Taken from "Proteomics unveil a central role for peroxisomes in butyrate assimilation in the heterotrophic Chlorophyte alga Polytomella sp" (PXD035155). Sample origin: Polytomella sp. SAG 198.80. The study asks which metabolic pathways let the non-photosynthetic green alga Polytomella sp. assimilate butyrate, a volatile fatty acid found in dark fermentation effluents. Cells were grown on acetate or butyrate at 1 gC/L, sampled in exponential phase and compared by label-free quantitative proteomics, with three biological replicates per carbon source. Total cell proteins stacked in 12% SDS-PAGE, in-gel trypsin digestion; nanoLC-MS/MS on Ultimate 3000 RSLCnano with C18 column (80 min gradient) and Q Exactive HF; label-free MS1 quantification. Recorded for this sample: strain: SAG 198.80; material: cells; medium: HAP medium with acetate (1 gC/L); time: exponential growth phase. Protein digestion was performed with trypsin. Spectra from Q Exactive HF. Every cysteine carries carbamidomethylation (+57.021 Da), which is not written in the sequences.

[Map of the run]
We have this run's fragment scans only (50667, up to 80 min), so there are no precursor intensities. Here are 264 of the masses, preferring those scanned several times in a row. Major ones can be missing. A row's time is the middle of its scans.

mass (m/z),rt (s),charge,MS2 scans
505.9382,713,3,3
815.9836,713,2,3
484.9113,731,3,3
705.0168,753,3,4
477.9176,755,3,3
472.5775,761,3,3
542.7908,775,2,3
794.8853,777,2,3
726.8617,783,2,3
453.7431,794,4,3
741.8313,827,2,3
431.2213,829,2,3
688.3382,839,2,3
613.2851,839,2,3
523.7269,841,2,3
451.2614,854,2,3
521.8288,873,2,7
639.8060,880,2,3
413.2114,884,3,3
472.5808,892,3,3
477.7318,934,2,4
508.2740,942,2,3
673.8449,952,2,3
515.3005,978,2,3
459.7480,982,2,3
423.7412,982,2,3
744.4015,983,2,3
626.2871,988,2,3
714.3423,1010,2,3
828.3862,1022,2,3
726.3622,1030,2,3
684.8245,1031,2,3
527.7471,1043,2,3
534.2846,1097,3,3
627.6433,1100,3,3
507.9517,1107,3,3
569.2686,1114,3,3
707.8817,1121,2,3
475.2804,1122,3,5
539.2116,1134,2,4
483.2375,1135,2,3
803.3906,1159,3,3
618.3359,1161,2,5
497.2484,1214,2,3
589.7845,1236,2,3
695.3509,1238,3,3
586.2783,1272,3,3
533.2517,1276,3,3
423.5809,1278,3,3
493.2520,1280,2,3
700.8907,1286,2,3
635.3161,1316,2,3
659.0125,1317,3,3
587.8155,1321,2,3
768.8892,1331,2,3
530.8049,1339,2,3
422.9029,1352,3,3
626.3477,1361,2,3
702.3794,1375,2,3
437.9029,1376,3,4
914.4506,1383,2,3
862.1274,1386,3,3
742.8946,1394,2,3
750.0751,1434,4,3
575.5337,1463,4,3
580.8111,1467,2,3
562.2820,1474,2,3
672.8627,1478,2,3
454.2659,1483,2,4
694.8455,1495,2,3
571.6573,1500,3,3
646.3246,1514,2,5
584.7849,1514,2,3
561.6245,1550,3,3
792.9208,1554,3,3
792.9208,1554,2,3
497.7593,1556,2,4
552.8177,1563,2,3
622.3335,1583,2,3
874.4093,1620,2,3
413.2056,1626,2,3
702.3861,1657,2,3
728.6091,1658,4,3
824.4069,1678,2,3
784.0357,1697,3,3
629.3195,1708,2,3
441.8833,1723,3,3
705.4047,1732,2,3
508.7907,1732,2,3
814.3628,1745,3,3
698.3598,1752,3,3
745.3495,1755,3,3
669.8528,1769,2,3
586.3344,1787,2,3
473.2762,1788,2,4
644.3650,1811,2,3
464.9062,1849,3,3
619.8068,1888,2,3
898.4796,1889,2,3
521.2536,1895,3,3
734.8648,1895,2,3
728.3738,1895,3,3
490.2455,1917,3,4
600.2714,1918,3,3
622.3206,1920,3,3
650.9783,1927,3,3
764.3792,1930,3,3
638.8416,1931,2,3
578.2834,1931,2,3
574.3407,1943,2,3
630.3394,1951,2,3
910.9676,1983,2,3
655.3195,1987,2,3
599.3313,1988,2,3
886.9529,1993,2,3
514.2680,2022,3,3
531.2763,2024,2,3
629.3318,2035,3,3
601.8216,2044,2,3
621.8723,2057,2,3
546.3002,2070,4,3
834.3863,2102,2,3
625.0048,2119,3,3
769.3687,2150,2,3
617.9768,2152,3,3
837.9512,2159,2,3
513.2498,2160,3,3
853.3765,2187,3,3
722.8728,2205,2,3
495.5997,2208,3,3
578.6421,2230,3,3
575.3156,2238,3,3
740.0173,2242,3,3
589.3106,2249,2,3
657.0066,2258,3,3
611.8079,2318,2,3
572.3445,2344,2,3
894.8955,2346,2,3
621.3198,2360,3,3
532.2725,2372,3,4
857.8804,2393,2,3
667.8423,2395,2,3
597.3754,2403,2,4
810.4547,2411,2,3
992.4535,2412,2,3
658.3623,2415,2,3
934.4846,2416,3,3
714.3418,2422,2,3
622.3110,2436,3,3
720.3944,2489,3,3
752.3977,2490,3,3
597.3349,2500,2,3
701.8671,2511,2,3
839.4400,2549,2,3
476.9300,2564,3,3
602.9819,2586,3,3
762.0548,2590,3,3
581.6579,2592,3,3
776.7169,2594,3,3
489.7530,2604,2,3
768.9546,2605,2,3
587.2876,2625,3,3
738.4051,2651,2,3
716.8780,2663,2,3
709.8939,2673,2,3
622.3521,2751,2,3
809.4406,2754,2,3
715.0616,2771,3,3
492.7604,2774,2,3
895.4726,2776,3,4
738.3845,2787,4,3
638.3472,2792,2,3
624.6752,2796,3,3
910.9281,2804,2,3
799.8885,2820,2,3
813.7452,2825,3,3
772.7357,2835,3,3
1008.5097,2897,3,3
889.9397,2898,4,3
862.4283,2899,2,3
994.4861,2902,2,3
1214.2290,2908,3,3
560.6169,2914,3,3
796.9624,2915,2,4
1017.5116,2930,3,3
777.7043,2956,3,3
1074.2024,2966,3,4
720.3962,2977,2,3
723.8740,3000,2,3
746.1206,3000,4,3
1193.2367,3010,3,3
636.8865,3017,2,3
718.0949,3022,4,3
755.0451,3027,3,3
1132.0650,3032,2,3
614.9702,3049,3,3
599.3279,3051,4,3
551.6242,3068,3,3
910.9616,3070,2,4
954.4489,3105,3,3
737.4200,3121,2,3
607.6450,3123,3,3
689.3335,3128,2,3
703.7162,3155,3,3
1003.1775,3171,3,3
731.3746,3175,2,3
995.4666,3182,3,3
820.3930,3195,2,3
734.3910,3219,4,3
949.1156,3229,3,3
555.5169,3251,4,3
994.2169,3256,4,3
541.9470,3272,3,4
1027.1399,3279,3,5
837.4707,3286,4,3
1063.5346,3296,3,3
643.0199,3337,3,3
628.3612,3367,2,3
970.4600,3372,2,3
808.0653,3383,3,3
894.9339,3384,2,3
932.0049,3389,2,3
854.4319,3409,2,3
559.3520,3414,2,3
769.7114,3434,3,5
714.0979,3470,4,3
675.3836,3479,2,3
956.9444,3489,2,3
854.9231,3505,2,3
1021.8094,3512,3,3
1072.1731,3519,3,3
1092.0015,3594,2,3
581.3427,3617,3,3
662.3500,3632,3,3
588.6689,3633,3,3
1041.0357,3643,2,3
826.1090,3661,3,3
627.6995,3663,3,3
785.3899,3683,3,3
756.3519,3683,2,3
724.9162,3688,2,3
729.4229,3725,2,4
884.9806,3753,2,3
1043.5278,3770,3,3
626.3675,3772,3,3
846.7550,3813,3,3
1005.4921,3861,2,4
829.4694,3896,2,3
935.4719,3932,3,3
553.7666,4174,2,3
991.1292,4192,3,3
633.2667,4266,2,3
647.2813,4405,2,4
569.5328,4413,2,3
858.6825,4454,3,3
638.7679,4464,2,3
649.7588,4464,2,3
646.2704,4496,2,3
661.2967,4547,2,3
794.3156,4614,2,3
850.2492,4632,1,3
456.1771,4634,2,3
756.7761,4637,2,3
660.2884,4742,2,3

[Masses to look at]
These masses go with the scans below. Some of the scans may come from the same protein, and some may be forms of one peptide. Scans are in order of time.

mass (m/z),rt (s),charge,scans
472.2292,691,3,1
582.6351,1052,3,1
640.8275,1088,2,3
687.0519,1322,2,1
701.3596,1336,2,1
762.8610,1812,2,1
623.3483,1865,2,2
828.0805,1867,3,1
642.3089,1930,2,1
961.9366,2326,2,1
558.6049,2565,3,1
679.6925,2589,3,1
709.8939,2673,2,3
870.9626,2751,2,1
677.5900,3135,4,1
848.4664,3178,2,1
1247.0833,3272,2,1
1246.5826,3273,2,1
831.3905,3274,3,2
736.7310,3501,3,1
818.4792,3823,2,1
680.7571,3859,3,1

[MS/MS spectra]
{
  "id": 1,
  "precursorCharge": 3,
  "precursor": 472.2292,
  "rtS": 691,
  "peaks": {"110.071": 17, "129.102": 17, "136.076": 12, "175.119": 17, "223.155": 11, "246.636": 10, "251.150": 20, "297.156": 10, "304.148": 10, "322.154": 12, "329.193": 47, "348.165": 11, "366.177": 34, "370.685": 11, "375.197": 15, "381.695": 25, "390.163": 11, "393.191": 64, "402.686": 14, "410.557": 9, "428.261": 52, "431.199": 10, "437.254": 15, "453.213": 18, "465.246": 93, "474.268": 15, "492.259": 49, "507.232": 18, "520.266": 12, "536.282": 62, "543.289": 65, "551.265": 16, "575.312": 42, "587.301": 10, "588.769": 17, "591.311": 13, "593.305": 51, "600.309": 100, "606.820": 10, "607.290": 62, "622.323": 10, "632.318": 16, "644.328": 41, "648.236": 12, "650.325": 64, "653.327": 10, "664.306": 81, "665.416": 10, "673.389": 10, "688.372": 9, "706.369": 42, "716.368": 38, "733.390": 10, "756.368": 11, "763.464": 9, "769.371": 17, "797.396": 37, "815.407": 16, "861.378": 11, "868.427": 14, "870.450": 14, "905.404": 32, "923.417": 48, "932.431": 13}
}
ID: HLDVAGGTGDVAM[+15.9949]R
Estimated confidence: almost certain
Source protein: 2-methoxy-6-polyprenyl-1,4-benzoquinol methylase, mitochondrial (COQ5, A0A7S0VRP3, Polytomella parva)
Explained peaks:
ion	m/z
imm(H)	110.071
y1+	175.119
a2+	223.155
y4++	246.636
b2+	251.150
b6++	297.156
y5++	304.148
y2+	322.154
y3-CH4SO+	329.193
b3-H2O+	348.165
b3+	366.177
y3+	393.191
y8-H2O++	402.686
y4-CH4SO+	428.261
y9-H2O++	431.199
b10-H2O++	453.213
b4+	465.246
y4+	492.259
b5+	536.282
y5-CH4SO+	543.289
b6+	593.305
y6-CH4SO+	600.309
y5+	607.290
b7-H2O+	632.318
b7+	650.325
y6+	664.306
b10-H2O+	905.404
b10+	923.417
y10-H2O+	932.431

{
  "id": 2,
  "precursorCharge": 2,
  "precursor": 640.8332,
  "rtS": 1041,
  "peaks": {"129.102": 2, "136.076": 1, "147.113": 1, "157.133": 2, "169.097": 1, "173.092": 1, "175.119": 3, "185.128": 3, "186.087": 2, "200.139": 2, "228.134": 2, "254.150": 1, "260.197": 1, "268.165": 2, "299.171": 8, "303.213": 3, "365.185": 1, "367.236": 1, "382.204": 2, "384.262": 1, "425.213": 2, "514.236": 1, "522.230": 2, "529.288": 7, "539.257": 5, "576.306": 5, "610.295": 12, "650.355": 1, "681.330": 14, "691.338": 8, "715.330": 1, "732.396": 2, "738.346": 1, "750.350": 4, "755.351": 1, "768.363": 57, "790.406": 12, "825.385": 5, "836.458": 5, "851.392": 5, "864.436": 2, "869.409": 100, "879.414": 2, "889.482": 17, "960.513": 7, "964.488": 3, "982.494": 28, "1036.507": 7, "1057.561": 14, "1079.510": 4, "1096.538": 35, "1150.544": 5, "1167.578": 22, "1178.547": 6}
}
ID: IANLTSAANSYR
Estimated confidence: almost certain
Source protein: Uncharacterized protein (PPAR00522_LOCUS2276, A0A7S0ULA3, Polytomella parva)
Explained peaks:
ion	m/z
imm(Y)	136.076
a2+	157.133
y1+	175.119
b2+	185.128
internal-AN	186.087
internal-NL-CO	200.139
internal-NL	228.134
b3+	299.171
y3+	425.213
y4-NH3+	522.230
y4+	539.257
y5+	610.295
y6+	681.330
y7-H2O+	750.350
y7+	768.363
y8-H2O+	851.392
y8+	869.409
y9-H2O+	964.488
y9+	982.494
y10-NH3+	1079.510
y10+	1096.538
y11-NH3+	1150.544
y11+	1167.578

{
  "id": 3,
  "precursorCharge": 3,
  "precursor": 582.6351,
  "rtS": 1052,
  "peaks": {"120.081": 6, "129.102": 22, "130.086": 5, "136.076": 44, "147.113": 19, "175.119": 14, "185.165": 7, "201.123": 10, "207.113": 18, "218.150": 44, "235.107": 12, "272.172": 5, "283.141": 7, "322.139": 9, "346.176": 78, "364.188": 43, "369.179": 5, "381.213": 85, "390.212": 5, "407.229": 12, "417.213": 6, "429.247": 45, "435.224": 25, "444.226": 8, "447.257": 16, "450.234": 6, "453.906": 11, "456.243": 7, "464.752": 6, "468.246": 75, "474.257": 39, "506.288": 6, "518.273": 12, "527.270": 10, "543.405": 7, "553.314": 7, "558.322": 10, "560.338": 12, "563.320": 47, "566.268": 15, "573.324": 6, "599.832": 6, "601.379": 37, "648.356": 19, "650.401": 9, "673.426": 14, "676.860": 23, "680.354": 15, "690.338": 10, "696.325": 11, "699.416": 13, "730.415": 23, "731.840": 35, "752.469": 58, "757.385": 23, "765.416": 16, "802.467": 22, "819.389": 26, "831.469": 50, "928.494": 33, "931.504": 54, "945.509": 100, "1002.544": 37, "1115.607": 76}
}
ID: ESLGPM[+15.9949]GINTENALKR
Estimated confidence: almost certain
Source protein: OBG-type G domain-containing protein (PPAR00522_LOCUS17505, A0A7S0YNC4, Polytomella parva)
Explained peaks:
ion	m/z
y1+	175.119
b4-H2O+	369.179
y7-H2O++	407.229
y8-NH3++	464.752
y5+	601.379
y12-CH4SO++	648.356
y12++	680.354
y6+	730.415
y14++	765.416
y7+	831.469
y8-NH3+	928.494
y8+	945.509
y10+	1115.607

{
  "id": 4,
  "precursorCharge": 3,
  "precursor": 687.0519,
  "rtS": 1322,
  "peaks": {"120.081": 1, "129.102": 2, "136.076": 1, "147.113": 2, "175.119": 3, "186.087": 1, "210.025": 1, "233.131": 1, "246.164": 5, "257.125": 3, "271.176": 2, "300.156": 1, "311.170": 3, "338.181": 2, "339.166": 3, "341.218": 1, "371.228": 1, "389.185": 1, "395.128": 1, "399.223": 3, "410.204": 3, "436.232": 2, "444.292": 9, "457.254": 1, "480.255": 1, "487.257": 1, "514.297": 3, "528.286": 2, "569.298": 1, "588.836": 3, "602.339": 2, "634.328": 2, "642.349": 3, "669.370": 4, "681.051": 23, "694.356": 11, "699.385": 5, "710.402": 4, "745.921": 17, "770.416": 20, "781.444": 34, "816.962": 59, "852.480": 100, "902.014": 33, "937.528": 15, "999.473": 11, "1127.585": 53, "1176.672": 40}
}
ID: QGAVAAAASRPPVIPAGVAEAR
Estimated confidence: almost certain
Source protein: OBG-type G domain-containing protein (PPAR00522_LOCUS17505, A0A7S0YNC4, Polytomella parva)
Explained peaks:
ion	m/z
y1+	175.119
b2+	186.087
b3+	257.125
internal-VAE	300.156
b4-H2O+	338.181
b4-NH3+	339.166
b5-NH3+	410.204
b6-H2O+	480.255
b7+	569.298
precursor-H2O+++	681.051
y14++	710.402
y15++	745.921
y8+	770.416
y16++	781.444
y17++	816.962
y18++	852.480
y19++	902.014
y20++	937.528
y12+	1176.672

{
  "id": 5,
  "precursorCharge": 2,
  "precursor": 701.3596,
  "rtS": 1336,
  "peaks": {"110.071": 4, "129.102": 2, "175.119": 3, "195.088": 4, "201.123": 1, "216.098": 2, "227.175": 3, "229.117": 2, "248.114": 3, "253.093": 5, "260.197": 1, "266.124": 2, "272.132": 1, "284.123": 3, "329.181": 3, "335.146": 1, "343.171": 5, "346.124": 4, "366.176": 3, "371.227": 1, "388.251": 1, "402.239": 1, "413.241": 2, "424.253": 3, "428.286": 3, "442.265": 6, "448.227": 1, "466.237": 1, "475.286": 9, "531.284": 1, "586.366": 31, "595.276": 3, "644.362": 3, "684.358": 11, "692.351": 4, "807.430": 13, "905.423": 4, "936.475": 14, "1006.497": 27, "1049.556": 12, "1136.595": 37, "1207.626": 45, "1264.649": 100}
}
ID: HGASLEYLEQVR
Estimated confidence: almost certain
Source protein: OBG-type G domain-containing protein (PPAR00522_LOCUS17505, A0A7S0YNC4, Polytomella parva)
Explained peaks:
ion	m/z
imm(H)	110.071
y1+	175.119
b2+	195.088
internal-SL	201.123
internal-GAS	216.098
b3-H2O+	248.114
b3+	266.124
internal-GASL	329.181
b4-H2O+	335.146
y3+	402.239
b5-H2O+	448.227
b5+	466.237
y4+	531.284
b6+	595.276
y5+	644.362
precursor-H2O++	692.351
y6+	807.430
y7+	936.475
y8+	1049.556
y9+	1136.595
y10+	1207.626
y11+	1264.649

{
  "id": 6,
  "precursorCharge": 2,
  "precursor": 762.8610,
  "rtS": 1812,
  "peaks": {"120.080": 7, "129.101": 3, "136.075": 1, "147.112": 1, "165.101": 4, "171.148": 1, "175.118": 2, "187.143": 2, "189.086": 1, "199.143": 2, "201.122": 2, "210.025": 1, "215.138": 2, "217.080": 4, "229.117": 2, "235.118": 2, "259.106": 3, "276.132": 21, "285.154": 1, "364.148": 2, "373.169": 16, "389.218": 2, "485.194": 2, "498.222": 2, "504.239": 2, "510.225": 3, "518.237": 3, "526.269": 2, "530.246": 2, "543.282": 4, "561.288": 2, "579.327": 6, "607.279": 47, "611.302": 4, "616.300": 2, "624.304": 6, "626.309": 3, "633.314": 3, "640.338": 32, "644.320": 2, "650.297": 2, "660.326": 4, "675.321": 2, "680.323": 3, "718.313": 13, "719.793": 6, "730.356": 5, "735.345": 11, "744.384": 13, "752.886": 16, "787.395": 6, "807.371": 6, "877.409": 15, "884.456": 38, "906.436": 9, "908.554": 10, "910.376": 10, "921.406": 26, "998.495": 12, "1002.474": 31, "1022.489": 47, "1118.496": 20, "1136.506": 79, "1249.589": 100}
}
ID: FQINTWQPHPGEA
Estimated confidence: almost certain
Source protein: Uncharacterized protein (PPAR00522_LOCUS2276, A0A7S0ULA3, Polytomella parva)
Explained peaks:
ion	m/z
imm(F)	120.080
internal-PH	235.118
b2-NH3+	259.106
b2+	276.132
y4+	373.169
b3+	389.218
y5+	510.225
y6+	607.279
b10-H2O++	616.300
y12-H2O++	680.323
y7-NH3+	718.313
y7+	735.345
y8+	921.406
y9+	1022.489
y10-H2O+	1118.496
y10+	1136.506
b10+	1249.589

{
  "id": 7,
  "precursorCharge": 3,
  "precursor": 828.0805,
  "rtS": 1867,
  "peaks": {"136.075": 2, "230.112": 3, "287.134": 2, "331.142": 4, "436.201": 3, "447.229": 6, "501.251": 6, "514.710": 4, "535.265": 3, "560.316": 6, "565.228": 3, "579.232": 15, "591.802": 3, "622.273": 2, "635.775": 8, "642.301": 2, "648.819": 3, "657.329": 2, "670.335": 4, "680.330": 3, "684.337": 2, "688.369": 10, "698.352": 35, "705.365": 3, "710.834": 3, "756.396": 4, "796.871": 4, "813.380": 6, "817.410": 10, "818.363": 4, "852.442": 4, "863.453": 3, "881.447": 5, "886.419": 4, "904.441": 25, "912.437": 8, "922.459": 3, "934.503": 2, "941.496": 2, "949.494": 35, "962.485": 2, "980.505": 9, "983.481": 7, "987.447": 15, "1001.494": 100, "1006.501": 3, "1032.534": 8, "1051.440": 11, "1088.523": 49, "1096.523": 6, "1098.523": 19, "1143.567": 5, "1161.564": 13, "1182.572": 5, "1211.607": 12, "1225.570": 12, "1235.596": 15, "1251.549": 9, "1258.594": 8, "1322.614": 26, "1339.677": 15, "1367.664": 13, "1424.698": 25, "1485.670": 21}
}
ID: QLGCTKPIVYSFSPSEQLSANR
Estimated confidence: highly likely
Source protein: Uncharacterized protein (PPAR00522_LOCUS2276, A0A7S0ULA3, Polytomella parva)
Explained peaks:
ion	m/z
imm(Y)	136.075
internal-LGC	331.142
y4+	447.229
y9++	501.251
y5+	560.316
internal-PSEQLS	642.301
b6-H2O+	670.335
y6+	688.369
y7+	817.410
b8-NH3+	881.447
y8+	904.441
b9-NH3+	980.505
y9-H2O+	983.481
y9+	1001.494
y10+	1088.523
b10-NH3+	1143.567
y11+	1235.596
y12+	1322.614
y13+	1485.670

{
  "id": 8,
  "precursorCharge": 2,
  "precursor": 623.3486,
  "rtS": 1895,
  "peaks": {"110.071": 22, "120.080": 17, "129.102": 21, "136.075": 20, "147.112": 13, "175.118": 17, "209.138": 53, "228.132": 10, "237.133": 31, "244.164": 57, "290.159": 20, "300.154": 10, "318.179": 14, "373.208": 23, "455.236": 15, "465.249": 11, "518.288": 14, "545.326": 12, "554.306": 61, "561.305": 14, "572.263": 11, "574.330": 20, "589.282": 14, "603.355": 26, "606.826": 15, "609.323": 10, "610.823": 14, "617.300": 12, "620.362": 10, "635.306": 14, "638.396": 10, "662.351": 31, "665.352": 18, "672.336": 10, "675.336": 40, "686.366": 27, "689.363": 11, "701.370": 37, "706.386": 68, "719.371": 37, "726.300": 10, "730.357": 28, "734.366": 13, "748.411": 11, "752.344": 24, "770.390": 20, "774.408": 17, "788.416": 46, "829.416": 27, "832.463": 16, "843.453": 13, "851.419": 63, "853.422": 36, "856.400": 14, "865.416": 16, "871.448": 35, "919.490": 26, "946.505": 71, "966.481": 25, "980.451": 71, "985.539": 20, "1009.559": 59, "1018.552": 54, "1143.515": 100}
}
ID: HVAFVFSTLPK
Estimated confidence: almost certain
Source protein: NADH-ubiquinone oxidoreductase chain 2 (nad2, Q8LYW0, Polytomella parva)
Explained peaks:
ion	m/z
imm(H)	110.071
imm(F)	120.080
y1-H2O+	129.102
y1+	147.112
a2+	209.138
b2+	237.133
y2+	244.164
b3-H2O+	290.159
internal-VAF	318.179
b4+	455.236
internal-AFVF	465.249
y5+	545.326
b5+	554.306
b6+	701.370
b7-H2O+	770.390
b8-H2O+	871.448
y9+	1009.559

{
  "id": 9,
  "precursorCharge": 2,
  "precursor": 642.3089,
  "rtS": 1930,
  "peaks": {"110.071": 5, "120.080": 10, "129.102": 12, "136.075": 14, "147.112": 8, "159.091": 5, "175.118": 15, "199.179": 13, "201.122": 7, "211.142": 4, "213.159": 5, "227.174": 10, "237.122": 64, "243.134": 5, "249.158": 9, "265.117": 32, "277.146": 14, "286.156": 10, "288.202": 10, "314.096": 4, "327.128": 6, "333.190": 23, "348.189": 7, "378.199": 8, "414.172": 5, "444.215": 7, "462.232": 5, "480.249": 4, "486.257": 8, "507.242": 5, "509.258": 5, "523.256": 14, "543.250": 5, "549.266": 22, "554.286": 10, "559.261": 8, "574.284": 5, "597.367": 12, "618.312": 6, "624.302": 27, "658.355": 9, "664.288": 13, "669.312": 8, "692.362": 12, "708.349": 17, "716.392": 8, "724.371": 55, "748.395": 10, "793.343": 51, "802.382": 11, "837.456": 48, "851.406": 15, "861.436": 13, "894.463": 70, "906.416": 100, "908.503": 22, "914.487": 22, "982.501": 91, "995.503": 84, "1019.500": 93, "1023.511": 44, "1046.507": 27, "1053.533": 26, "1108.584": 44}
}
ID: TYLLEDSEWK
Estimated confidence: almost certain
Source protein: OBG-type G domain-containing protein (PPAR00522_LOCUS17505, A0A7S0YNC4, Polytomella parva)
Explained peaks:
ion	m/z
y1-H2O+	129.102
imm(Y)	136.075
y1+	147.112
imm(W)	159.091
a2+	237.122
b2+	265.117
y2+	333.190
b3+	378.199
y3+	462.232
y4+	549.266
y5+	664.288
y7+	906.416
y8+	1019.500

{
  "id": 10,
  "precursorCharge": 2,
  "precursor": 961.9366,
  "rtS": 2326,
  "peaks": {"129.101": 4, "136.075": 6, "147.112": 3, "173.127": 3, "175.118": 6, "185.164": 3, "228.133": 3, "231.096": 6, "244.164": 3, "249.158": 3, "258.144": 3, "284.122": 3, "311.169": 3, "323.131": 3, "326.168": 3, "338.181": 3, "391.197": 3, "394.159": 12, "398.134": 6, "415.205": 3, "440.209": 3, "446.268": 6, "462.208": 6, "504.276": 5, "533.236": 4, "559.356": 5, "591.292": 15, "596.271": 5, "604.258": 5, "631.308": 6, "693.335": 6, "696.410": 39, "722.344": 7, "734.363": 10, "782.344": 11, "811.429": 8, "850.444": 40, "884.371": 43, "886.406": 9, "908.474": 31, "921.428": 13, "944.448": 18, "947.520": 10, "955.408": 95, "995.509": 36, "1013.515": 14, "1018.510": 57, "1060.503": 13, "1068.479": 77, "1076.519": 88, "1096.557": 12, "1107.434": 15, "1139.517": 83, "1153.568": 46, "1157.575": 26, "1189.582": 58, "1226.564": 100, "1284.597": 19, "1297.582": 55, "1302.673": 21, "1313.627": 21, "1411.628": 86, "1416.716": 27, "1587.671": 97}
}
ID: none found

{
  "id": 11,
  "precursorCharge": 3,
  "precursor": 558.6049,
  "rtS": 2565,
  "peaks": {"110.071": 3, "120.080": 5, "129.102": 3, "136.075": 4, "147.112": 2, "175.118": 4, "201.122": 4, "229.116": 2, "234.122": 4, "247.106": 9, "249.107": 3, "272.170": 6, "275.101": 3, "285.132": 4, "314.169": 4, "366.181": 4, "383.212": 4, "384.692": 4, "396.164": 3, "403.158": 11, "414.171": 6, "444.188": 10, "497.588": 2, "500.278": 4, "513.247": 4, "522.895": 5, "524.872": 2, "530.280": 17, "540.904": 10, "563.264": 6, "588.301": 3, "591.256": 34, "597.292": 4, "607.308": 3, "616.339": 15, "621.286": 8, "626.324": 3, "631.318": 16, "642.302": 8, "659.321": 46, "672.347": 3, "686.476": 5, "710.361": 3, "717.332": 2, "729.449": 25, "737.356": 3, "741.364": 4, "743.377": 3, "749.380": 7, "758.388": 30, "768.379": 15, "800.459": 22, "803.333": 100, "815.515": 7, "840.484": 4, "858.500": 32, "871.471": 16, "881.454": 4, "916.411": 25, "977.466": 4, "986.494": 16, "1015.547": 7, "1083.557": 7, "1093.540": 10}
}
ID: unidentified

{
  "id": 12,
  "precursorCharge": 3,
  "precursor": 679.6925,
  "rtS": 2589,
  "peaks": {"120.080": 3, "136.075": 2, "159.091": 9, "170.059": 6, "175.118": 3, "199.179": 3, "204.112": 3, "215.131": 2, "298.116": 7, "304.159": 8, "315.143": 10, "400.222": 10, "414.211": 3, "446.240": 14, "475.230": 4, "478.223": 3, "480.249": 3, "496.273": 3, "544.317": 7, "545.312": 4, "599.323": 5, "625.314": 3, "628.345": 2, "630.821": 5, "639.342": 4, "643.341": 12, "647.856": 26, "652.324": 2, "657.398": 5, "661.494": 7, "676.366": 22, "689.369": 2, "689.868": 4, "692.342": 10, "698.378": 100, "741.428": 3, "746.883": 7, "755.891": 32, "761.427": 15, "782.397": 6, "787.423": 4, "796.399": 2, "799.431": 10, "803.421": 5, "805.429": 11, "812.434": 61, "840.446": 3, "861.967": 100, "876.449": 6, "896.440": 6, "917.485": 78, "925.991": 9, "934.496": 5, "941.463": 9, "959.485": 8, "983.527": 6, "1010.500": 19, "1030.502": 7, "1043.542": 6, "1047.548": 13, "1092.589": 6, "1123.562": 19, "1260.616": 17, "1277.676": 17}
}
ID: WQVLDTPGILDRPLEER
Estimated confidence: almost certain
Source protein: OBG-type G domain-containing protein (PPAR00522_LOCUS17505, A0A7S0YNC4, Polytomella parva)
Explained peaks:
ion	m/z
imm(W)	159.091
y1+	175.118
b2-NH3+	298.116
y2+	304.159
b2+	315.143
y6++	400.222
b3+	414.211
internal-PGILD	496.273
y10++	599.323
y11-NH3++	639.342
y5+	643.341
y11++	647.856
y12-NH3++	689.868
y12++	698.378
y13-H2O++	746.883
y13++	755.891
y6+	799.431
y14-H2O++	803.421
y14++	812.434
y15++	861.967
y16-NH3++	917.485
y16++	925.991
y11-NH3+	1277.676

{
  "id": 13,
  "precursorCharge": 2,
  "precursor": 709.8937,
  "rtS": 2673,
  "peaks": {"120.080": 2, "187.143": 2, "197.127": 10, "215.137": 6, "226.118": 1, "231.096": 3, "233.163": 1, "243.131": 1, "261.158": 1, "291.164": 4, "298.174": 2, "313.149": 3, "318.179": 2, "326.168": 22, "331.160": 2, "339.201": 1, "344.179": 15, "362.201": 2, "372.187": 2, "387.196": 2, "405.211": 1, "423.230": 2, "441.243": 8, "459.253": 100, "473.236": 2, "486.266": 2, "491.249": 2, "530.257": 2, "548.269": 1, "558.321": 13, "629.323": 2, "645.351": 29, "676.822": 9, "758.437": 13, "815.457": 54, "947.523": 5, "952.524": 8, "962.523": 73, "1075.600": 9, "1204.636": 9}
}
ID: TLEREGPRGLYK
Estimated confidence: less likely
Source protein: Mitochondrial carrier protein (PPAR00522_LOCUS11712, A0A6U0VR38, Polytomella parva), if the peptide is right
Explained peaks:
ion	m/z
a2+	187.143
b2-H2O+	197.127
b2+	215.137
b3-H2O+	326.168
b3+	344.179
b5+	629.323
y9+	1075.600
y10+	1204.636

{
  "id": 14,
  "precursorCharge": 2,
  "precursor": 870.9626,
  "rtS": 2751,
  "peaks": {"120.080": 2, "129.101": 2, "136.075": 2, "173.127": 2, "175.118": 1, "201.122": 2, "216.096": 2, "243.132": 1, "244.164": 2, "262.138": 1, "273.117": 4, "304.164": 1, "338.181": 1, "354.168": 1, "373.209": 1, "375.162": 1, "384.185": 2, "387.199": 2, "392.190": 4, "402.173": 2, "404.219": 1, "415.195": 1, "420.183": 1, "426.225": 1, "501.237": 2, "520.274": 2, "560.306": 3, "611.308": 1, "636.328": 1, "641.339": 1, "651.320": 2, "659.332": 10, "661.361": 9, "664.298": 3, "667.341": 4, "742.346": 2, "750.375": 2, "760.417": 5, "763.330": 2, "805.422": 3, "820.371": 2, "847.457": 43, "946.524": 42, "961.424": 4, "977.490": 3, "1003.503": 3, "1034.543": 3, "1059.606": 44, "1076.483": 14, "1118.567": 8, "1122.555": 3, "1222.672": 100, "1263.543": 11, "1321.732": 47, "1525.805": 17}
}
ID: SQGFVYLVSVTGVTGAR
Estimated confidence: almost certain
Source protein: tryptophan synthase (A6XGU3, Polytomella parva)
Explained peaks:
ion	m/z
imm(F)	120.080
imm(Y)	136.075
internal-VT-CO	173.127
y1+	175.118
internal-VT	201.122
b2+	216.096
b3+	273.117
internal-GFV	304.164
y4-NH3+	387.199
a4+	392.190
b4-H2O+	402.173
y4+	404.219
b4+	420.183
b5-H2O+	501.237
y6+	560.306
y7+	661.361
b6-H2O+	664.298
y8+	760.417
y9+	847.457
y10+	946.524
y11+	1059.606
y12+	1222.672
y13+	1321.732
y15+	1525.805

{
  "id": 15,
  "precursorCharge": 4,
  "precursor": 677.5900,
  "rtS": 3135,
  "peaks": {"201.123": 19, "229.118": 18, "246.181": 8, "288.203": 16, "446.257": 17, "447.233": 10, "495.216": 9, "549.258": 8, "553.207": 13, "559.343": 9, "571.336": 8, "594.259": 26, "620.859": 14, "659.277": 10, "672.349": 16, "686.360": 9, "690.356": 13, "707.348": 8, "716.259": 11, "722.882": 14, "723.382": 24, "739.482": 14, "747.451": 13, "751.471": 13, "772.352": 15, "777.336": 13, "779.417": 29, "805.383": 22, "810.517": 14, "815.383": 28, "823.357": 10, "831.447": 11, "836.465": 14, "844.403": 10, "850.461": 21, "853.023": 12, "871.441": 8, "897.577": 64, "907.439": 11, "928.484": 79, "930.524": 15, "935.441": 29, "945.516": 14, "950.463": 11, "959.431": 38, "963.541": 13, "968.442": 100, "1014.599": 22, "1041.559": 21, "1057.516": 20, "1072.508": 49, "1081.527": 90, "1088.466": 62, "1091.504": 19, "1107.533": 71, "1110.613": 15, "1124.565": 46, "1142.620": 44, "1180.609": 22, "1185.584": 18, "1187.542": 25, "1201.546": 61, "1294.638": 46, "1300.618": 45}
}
ID: VEDIHPFYADLLNVLYDKDHYK
Estimated confidence: almost certain
Source protein: OBG-type G domain-containing protein (PPAR00522_LOCUS17505, A0A7S0YNC4, Polytomella parva)
Explained peaks:
ion	m/z
a2+	201.123
b2+	229.118
y3+	447.233
internal-EDIH	495.216
internal-PFYAD	594.259
y5-H2O+	672.349
y5+	690.356
b12++	707.348
y6+	805.383
y7+	968.442
b9+	1072.508
y8+	1081.527
b10+	1187.542
y10+	1294.638
b11+	1300.618
Probable co-eluting peptide: VNTLLEDIWPR, 2+, precursor 678.37. Ions: y4+ 571.336, y5+ 686.360, y7+ 928.484, y9+ 1142.620

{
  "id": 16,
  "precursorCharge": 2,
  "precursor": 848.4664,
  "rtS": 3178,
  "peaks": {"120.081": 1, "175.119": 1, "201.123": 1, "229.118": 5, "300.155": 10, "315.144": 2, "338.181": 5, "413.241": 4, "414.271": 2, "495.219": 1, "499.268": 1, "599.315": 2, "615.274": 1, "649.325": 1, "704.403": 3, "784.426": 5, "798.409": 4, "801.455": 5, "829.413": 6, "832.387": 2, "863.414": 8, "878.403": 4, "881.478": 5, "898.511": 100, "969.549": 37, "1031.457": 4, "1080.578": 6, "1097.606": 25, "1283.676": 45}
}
ID: DIAIWQAPPPAFLTR
Estimated confidence: almost certain
Source protein: Anaphase-promoting complex subunit 4 WD40 domain-containing protein (PPAR00522_LOCUS9821, A0A7S0YD14, Polytomella parva)
Explained peaks:
ion	m/z
imm(F)	120.081
y1+	175.119
a2+	201.123
b2+	229.118
b3+	300.155
internal-WQ	315.144
b4+	413.241
internal-AIWQ	499.268
b5+	599.315
y6+	704.403
y7-NH3+	784.426
b7+	798.409
y7+	801.455
y8-NH3+	881.478
y8+	898.511
y9+	969.549
y10-NH3+	1080.578
y10+	1097.606
y11+	1283.676

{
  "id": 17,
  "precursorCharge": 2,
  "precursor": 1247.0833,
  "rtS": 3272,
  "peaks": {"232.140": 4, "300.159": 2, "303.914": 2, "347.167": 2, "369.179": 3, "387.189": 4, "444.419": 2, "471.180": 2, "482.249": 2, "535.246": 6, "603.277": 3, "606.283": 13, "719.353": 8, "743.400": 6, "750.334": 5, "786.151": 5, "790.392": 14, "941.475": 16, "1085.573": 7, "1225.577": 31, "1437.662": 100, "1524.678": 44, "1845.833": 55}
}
ID: SLEGLFSSFSPDGNTYAIATSDGR at M+1
Estimated confidence: highly likely
Source protein: Anaphase-promoting complex subunit 4 WD40 domain-containing protein (PPAR00522_LOCUS9821, A0A7S0YD14, Polytomella parva)
Explained peaks:
ion	m/z
y2+	232.140
y3+	347.167
b4-H2O+	369.179
b4+	387.189
y5+	535.246
y6+	606.283
y8+	790.392
y12+	1225.577
y14+	1437.662
y15+	1524.678
y18+	1845.833

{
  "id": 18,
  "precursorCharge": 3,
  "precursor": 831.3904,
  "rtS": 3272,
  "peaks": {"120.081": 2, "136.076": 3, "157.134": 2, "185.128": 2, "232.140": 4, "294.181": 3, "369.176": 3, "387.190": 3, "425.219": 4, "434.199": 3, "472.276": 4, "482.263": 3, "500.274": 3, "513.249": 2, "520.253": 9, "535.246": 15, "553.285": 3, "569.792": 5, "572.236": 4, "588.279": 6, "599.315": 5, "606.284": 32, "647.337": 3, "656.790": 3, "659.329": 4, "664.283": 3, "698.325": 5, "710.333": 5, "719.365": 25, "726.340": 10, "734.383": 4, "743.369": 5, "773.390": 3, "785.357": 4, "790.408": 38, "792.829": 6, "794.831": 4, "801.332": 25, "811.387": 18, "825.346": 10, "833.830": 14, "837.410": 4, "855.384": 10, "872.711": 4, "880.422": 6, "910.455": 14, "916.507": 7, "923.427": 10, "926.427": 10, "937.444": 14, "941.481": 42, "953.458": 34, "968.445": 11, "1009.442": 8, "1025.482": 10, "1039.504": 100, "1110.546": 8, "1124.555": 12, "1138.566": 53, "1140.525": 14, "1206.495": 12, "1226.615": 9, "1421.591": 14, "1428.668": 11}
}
ID: SLEGLFSSFSPDGNTYAIATSDGR
Estimated confidence: highly likely
Source protein: Anaphase-promoting complex subunit 4 WD40 domain-containing protein (PPAR00522_LOCUS9821, A0A7S0YD14, Polytomella parva)
Explained peaks:
ion	m/z
imm(F)	120.081
imm(Y)	136.076
y2+	232.140
b4-H2O+	369.176
b4+	387.190
y4+	434.199
a5+	472.276
b5-H2O+	482.263
b5+	500.274
y5+	535.246
y6-H2O+	588.279
y6+	606.284
b6+	647.337
y14-H2O++	710.333
y7+	719.365
b7+	734.383
y8-NH3+	773.390
y8+	790.408
y18++	923.427
y9+	953.458

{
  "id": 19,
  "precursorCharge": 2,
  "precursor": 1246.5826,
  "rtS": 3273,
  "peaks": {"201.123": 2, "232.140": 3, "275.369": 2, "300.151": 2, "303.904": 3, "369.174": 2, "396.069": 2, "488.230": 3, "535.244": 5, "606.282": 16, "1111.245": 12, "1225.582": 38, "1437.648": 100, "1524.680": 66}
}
The same neutral mass as scan 18, in a different charge state and at about the same time. Recurring here: scan 18's y2+, y5+ and y6+.
ID: SLEGLFSSFSPDGNTYAIATSDGR
Estimated confidence: highly likely
Source protein: Anaphase-promoting complex subunit 4 WD40 domain-containing protein (PPAR00522_LOCUS9821, A0A7S0YD14, Polytomella parva)
Explained peaks:
ion	m/z
b2+	201.123
y2+	232.140
b4-H2O+	369.174
y5+	535.244
y6+	606.282
y12+	1225.582
y14+	1437.648
y15+	1524.680

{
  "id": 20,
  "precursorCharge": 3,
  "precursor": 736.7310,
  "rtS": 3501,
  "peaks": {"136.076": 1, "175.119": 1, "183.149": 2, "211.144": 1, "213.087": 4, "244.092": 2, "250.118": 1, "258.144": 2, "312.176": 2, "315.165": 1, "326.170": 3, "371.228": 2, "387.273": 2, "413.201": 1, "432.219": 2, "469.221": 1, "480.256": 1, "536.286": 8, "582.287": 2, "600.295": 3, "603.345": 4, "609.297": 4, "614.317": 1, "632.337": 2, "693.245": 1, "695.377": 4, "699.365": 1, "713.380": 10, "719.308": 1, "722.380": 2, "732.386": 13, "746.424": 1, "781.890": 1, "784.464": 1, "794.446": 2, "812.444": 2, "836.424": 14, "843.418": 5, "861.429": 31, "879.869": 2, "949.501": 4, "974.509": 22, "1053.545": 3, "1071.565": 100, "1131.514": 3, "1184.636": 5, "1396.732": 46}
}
ID: DAGVSGLLVPDIPLEETDIVR
Estimated confidence: almost certain
Source protein: tryptophan synthase (A6XGU3, Polytomella parva)
Explained peaks:
ion	m/z
y1+	175.119
internal-IP-CO	183.149
internal-IP	211.144
internal-PD	213.087
b3+	244.092
internal-SGL	258.144
internal-AGVS	315.165
internal-PDI	326.170
internal-SGLL	371.228
y3+	387.273
y9++	536.286
b7-H2O+	582.287
b7+	600.295
y5+	603.345
b8-H2O+	695.377
b8+	713.380
y6+	732.386
b9-H2O+	794.446
b9+	812.444
y7-H2O+	843.418
y7+	861.429
y8+	974.509
y9-H2O+	1053.545
y9+	1071.565
y12+	1396.732

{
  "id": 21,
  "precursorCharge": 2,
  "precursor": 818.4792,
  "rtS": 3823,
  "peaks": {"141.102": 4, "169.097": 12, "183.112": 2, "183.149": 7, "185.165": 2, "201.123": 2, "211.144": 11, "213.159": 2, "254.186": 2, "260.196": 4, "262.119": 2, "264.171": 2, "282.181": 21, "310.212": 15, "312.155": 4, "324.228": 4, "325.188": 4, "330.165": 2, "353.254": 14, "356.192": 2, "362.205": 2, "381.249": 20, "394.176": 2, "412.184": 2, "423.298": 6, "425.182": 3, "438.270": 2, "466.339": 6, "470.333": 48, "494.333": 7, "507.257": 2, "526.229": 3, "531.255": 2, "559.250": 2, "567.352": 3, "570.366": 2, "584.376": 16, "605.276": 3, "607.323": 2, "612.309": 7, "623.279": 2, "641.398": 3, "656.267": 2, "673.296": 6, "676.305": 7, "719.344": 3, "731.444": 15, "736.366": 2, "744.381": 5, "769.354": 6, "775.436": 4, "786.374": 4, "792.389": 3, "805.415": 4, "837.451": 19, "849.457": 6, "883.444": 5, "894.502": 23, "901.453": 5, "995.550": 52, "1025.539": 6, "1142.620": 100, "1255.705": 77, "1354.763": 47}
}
ID: APIVLFTYFNPILK
Estimated confidence: almost certain
Source protein: tryptophan synthase (A6XGU3, Polytomella parva)
Explained peaks:
ion	m/z
a2+	141.102
b2+	169.097
internal-PI-CO	183.149
internal-IV-CO	185.165
internal-PI	211.144
internal-IV	213.159
a3+	254.186
y2+	260.196
internal-FN	262.119
b3-H2O+	264.171
b3+	282.181
internal-PIV	310.212
internal-PIL	324.228
internal-NPI	325.188
a4+	353.254
internal-LFT	362.205
b4+	381.249
internal-FTY-H2O	394.176
internal-FTY	412.184
internal-PIVL	423.298
internal-YFN	425.182
internal-NPIL	438.270
a5+	466.339
y4+	470.333
b5+	494.333
internal-TYFN	526.229
internal-FTYF	559.250
y5-NH3+	567.352
internal-PIVLF	570.366
y5+	584.376
b6+	641.398
y6+	731.444
y7+	894.502
y8+	995.550
y9+	1142.620
y10+	1255.705
y11+	1354.763

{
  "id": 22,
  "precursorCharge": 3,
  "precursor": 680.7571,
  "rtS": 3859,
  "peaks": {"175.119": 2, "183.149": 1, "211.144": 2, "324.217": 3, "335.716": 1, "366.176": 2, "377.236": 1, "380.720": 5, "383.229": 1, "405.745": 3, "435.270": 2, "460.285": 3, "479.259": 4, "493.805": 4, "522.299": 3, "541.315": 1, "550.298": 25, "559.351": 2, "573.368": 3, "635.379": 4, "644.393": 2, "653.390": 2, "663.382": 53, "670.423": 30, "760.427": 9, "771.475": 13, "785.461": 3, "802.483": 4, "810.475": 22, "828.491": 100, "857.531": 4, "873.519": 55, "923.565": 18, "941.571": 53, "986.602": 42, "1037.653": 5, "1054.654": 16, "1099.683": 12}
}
ID: IDHLAIPLLILGTPLTAIR
Estimated confidence: almost certain
Source protein: Uncharacterized protein (PPAR00522_LOCUS14088, A0A7S0V3J3, Polytomella parva)
Explained peaks:
ion	m/z
y1+	175.119
internal-IP-CO	183.149
internal-IP	211.144
y6++	335.716
b3+	366.176
y7-H2O++	377.236
b7++	380.720
internal-PLTA	383.229
y8-H2O++	405.745
internal-HLAI	435.270
y4+	460.285
b4+	479.259
b9++	493.805
a5+	522.299
b5+	550.298
y5+	573.368
y6-NH3+	653.390
b6+	663.382
y6+	670.423
b7+	760.427
y7+	771.475
y8-H2O+	810.475
y8+	828.491
b8+	873.519
y9-H2O+	923.565
y9+	941.571
b9+	986.602
y10+	1054.654
b10+	1099.683

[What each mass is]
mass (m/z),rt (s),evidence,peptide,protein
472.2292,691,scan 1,HLDVAGGTGDVAM[+15.9949]R,COQ5
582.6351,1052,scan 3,ESLGPM[+15.9949]GINTENALKR,OBG-type G domain-containing protein (A0A7S0YNC4)
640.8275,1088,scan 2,IANLTSAANSYR,Uncharacterized protein (A0A7S0ULA3)
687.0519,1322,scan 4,QGAVAAAASRPPVIPAGVAEAR,OBG-type G domain-containing protein (A0A7S0YNC4)
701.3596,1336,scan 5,HGASLEYLEQVR,OBG-type G domain-containing protein (A0A7S0YNC4)
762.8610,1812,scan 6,FQINTWQPHPGEA,Uncharacterized protein (A0A7S0ULA3)
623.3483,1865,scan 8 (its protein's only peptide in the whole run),HVAFVFSTLPK,nad2 (rests on one peptide)
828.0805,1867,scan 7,QLGCTKPIVYSFSPSEQLSANR,Uncharacterized protein (A0A7S0ULA3)
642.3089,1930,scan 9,TYLLEDSEWK,OBG-type G domain-containing protein (A0A7S0YNC4)
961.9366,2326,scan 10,unlabelled,-
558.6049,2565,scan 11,unlabelled,-
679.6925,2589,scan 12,WQVLDTPGILDRPLEER,OBG-type G domain-containing protein (A0A7S0YNC4)
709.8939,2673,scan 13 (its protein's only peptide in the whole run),TLEREGPRGLYK (only a guess),"Mitochondrial carrier protein (A0A6U0VR38), if the peptide is right (rests on one peptide)"
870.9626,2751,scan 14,SQGFVYLVSVTGVTGAR,tryptophan synthase (A6XGU3)
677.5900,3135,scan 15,VEDIHPFYADLLNVLYDKDHYK,OBG-type G domain-containing protein (A0A7S0YNC4)
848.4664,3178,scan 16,DIAIWQAPPPAFLTR,Anaphase-promoting complex subunit 4 WD40 domain-containing protein (A0A7S0YD14)
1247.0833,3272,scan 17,SLEGLFSSFSPDGNTYAIATSDGR at M+1,Anaphase-promoting complex subunit 4 WD40 domain-containing protein (A0A7S0YD14)
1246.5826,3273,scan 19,SLEGLFSSFSPDGNTYAIATSDGR,Anaphase-promoting complex subunit 4 WD40 domain-containing protein (A0A7S0YD14)
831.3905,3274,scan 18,SLEGLFSSFSPDGNTYAIATSDGR,Anaphase-promoting complex subunit 4 WD40 domain-containing protein (A0A7S0YD14)
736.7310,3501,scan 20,DAGVSGLLVPDIPLEETDIVR,tryptophan synthase (A6XGU3)
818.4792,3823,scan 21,APIVLFTYFNPILK,tryptophan synthase (A6XGU3)
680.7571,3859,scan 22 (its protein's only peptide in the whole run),IDHLAIPLLILGTPLTAIR,Uncharacterized protein (A0A7S0V3J3) (rests on one peptide)

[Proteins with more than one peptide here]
- Scans 2, 6 and 7: 3 peptides of Uncharacterized protein (PPAR00522_LOCUS2276, A0A7S0ULA3, Polytomella parva). These scans cover residues 69-80, 93-114 and 220-232 of its 232 residues.
- Scans 3, 4, 5, 9, 12 and 15: 6 peptides of OBG-type G domain-containing protein (PPAR00522_LOCUS17505, A0A7S0YNC4, Polytomella parva). These scans cover residues 42-63, 114-125, 187-203, 357-378, 410-419 and 526-541 of its 661 residues.
- Scans 14, 20 and 21: 3 peptides of tryptophan synthase (A6XGU3, Polytomella parva). These scans cover residues 42-55, 67-87 and 117-133 of its 139 residues.
- Scans 16, 17, 18 and 19: 2 peptides of Anaphase-promoting complex subunit 4 WD40 domain-containing protein (PPAR00522_LOCUS9821, A0A7S0YD14, Polytomella parva). These scans cover residues 6-29 and 218-232 of its 277 residues.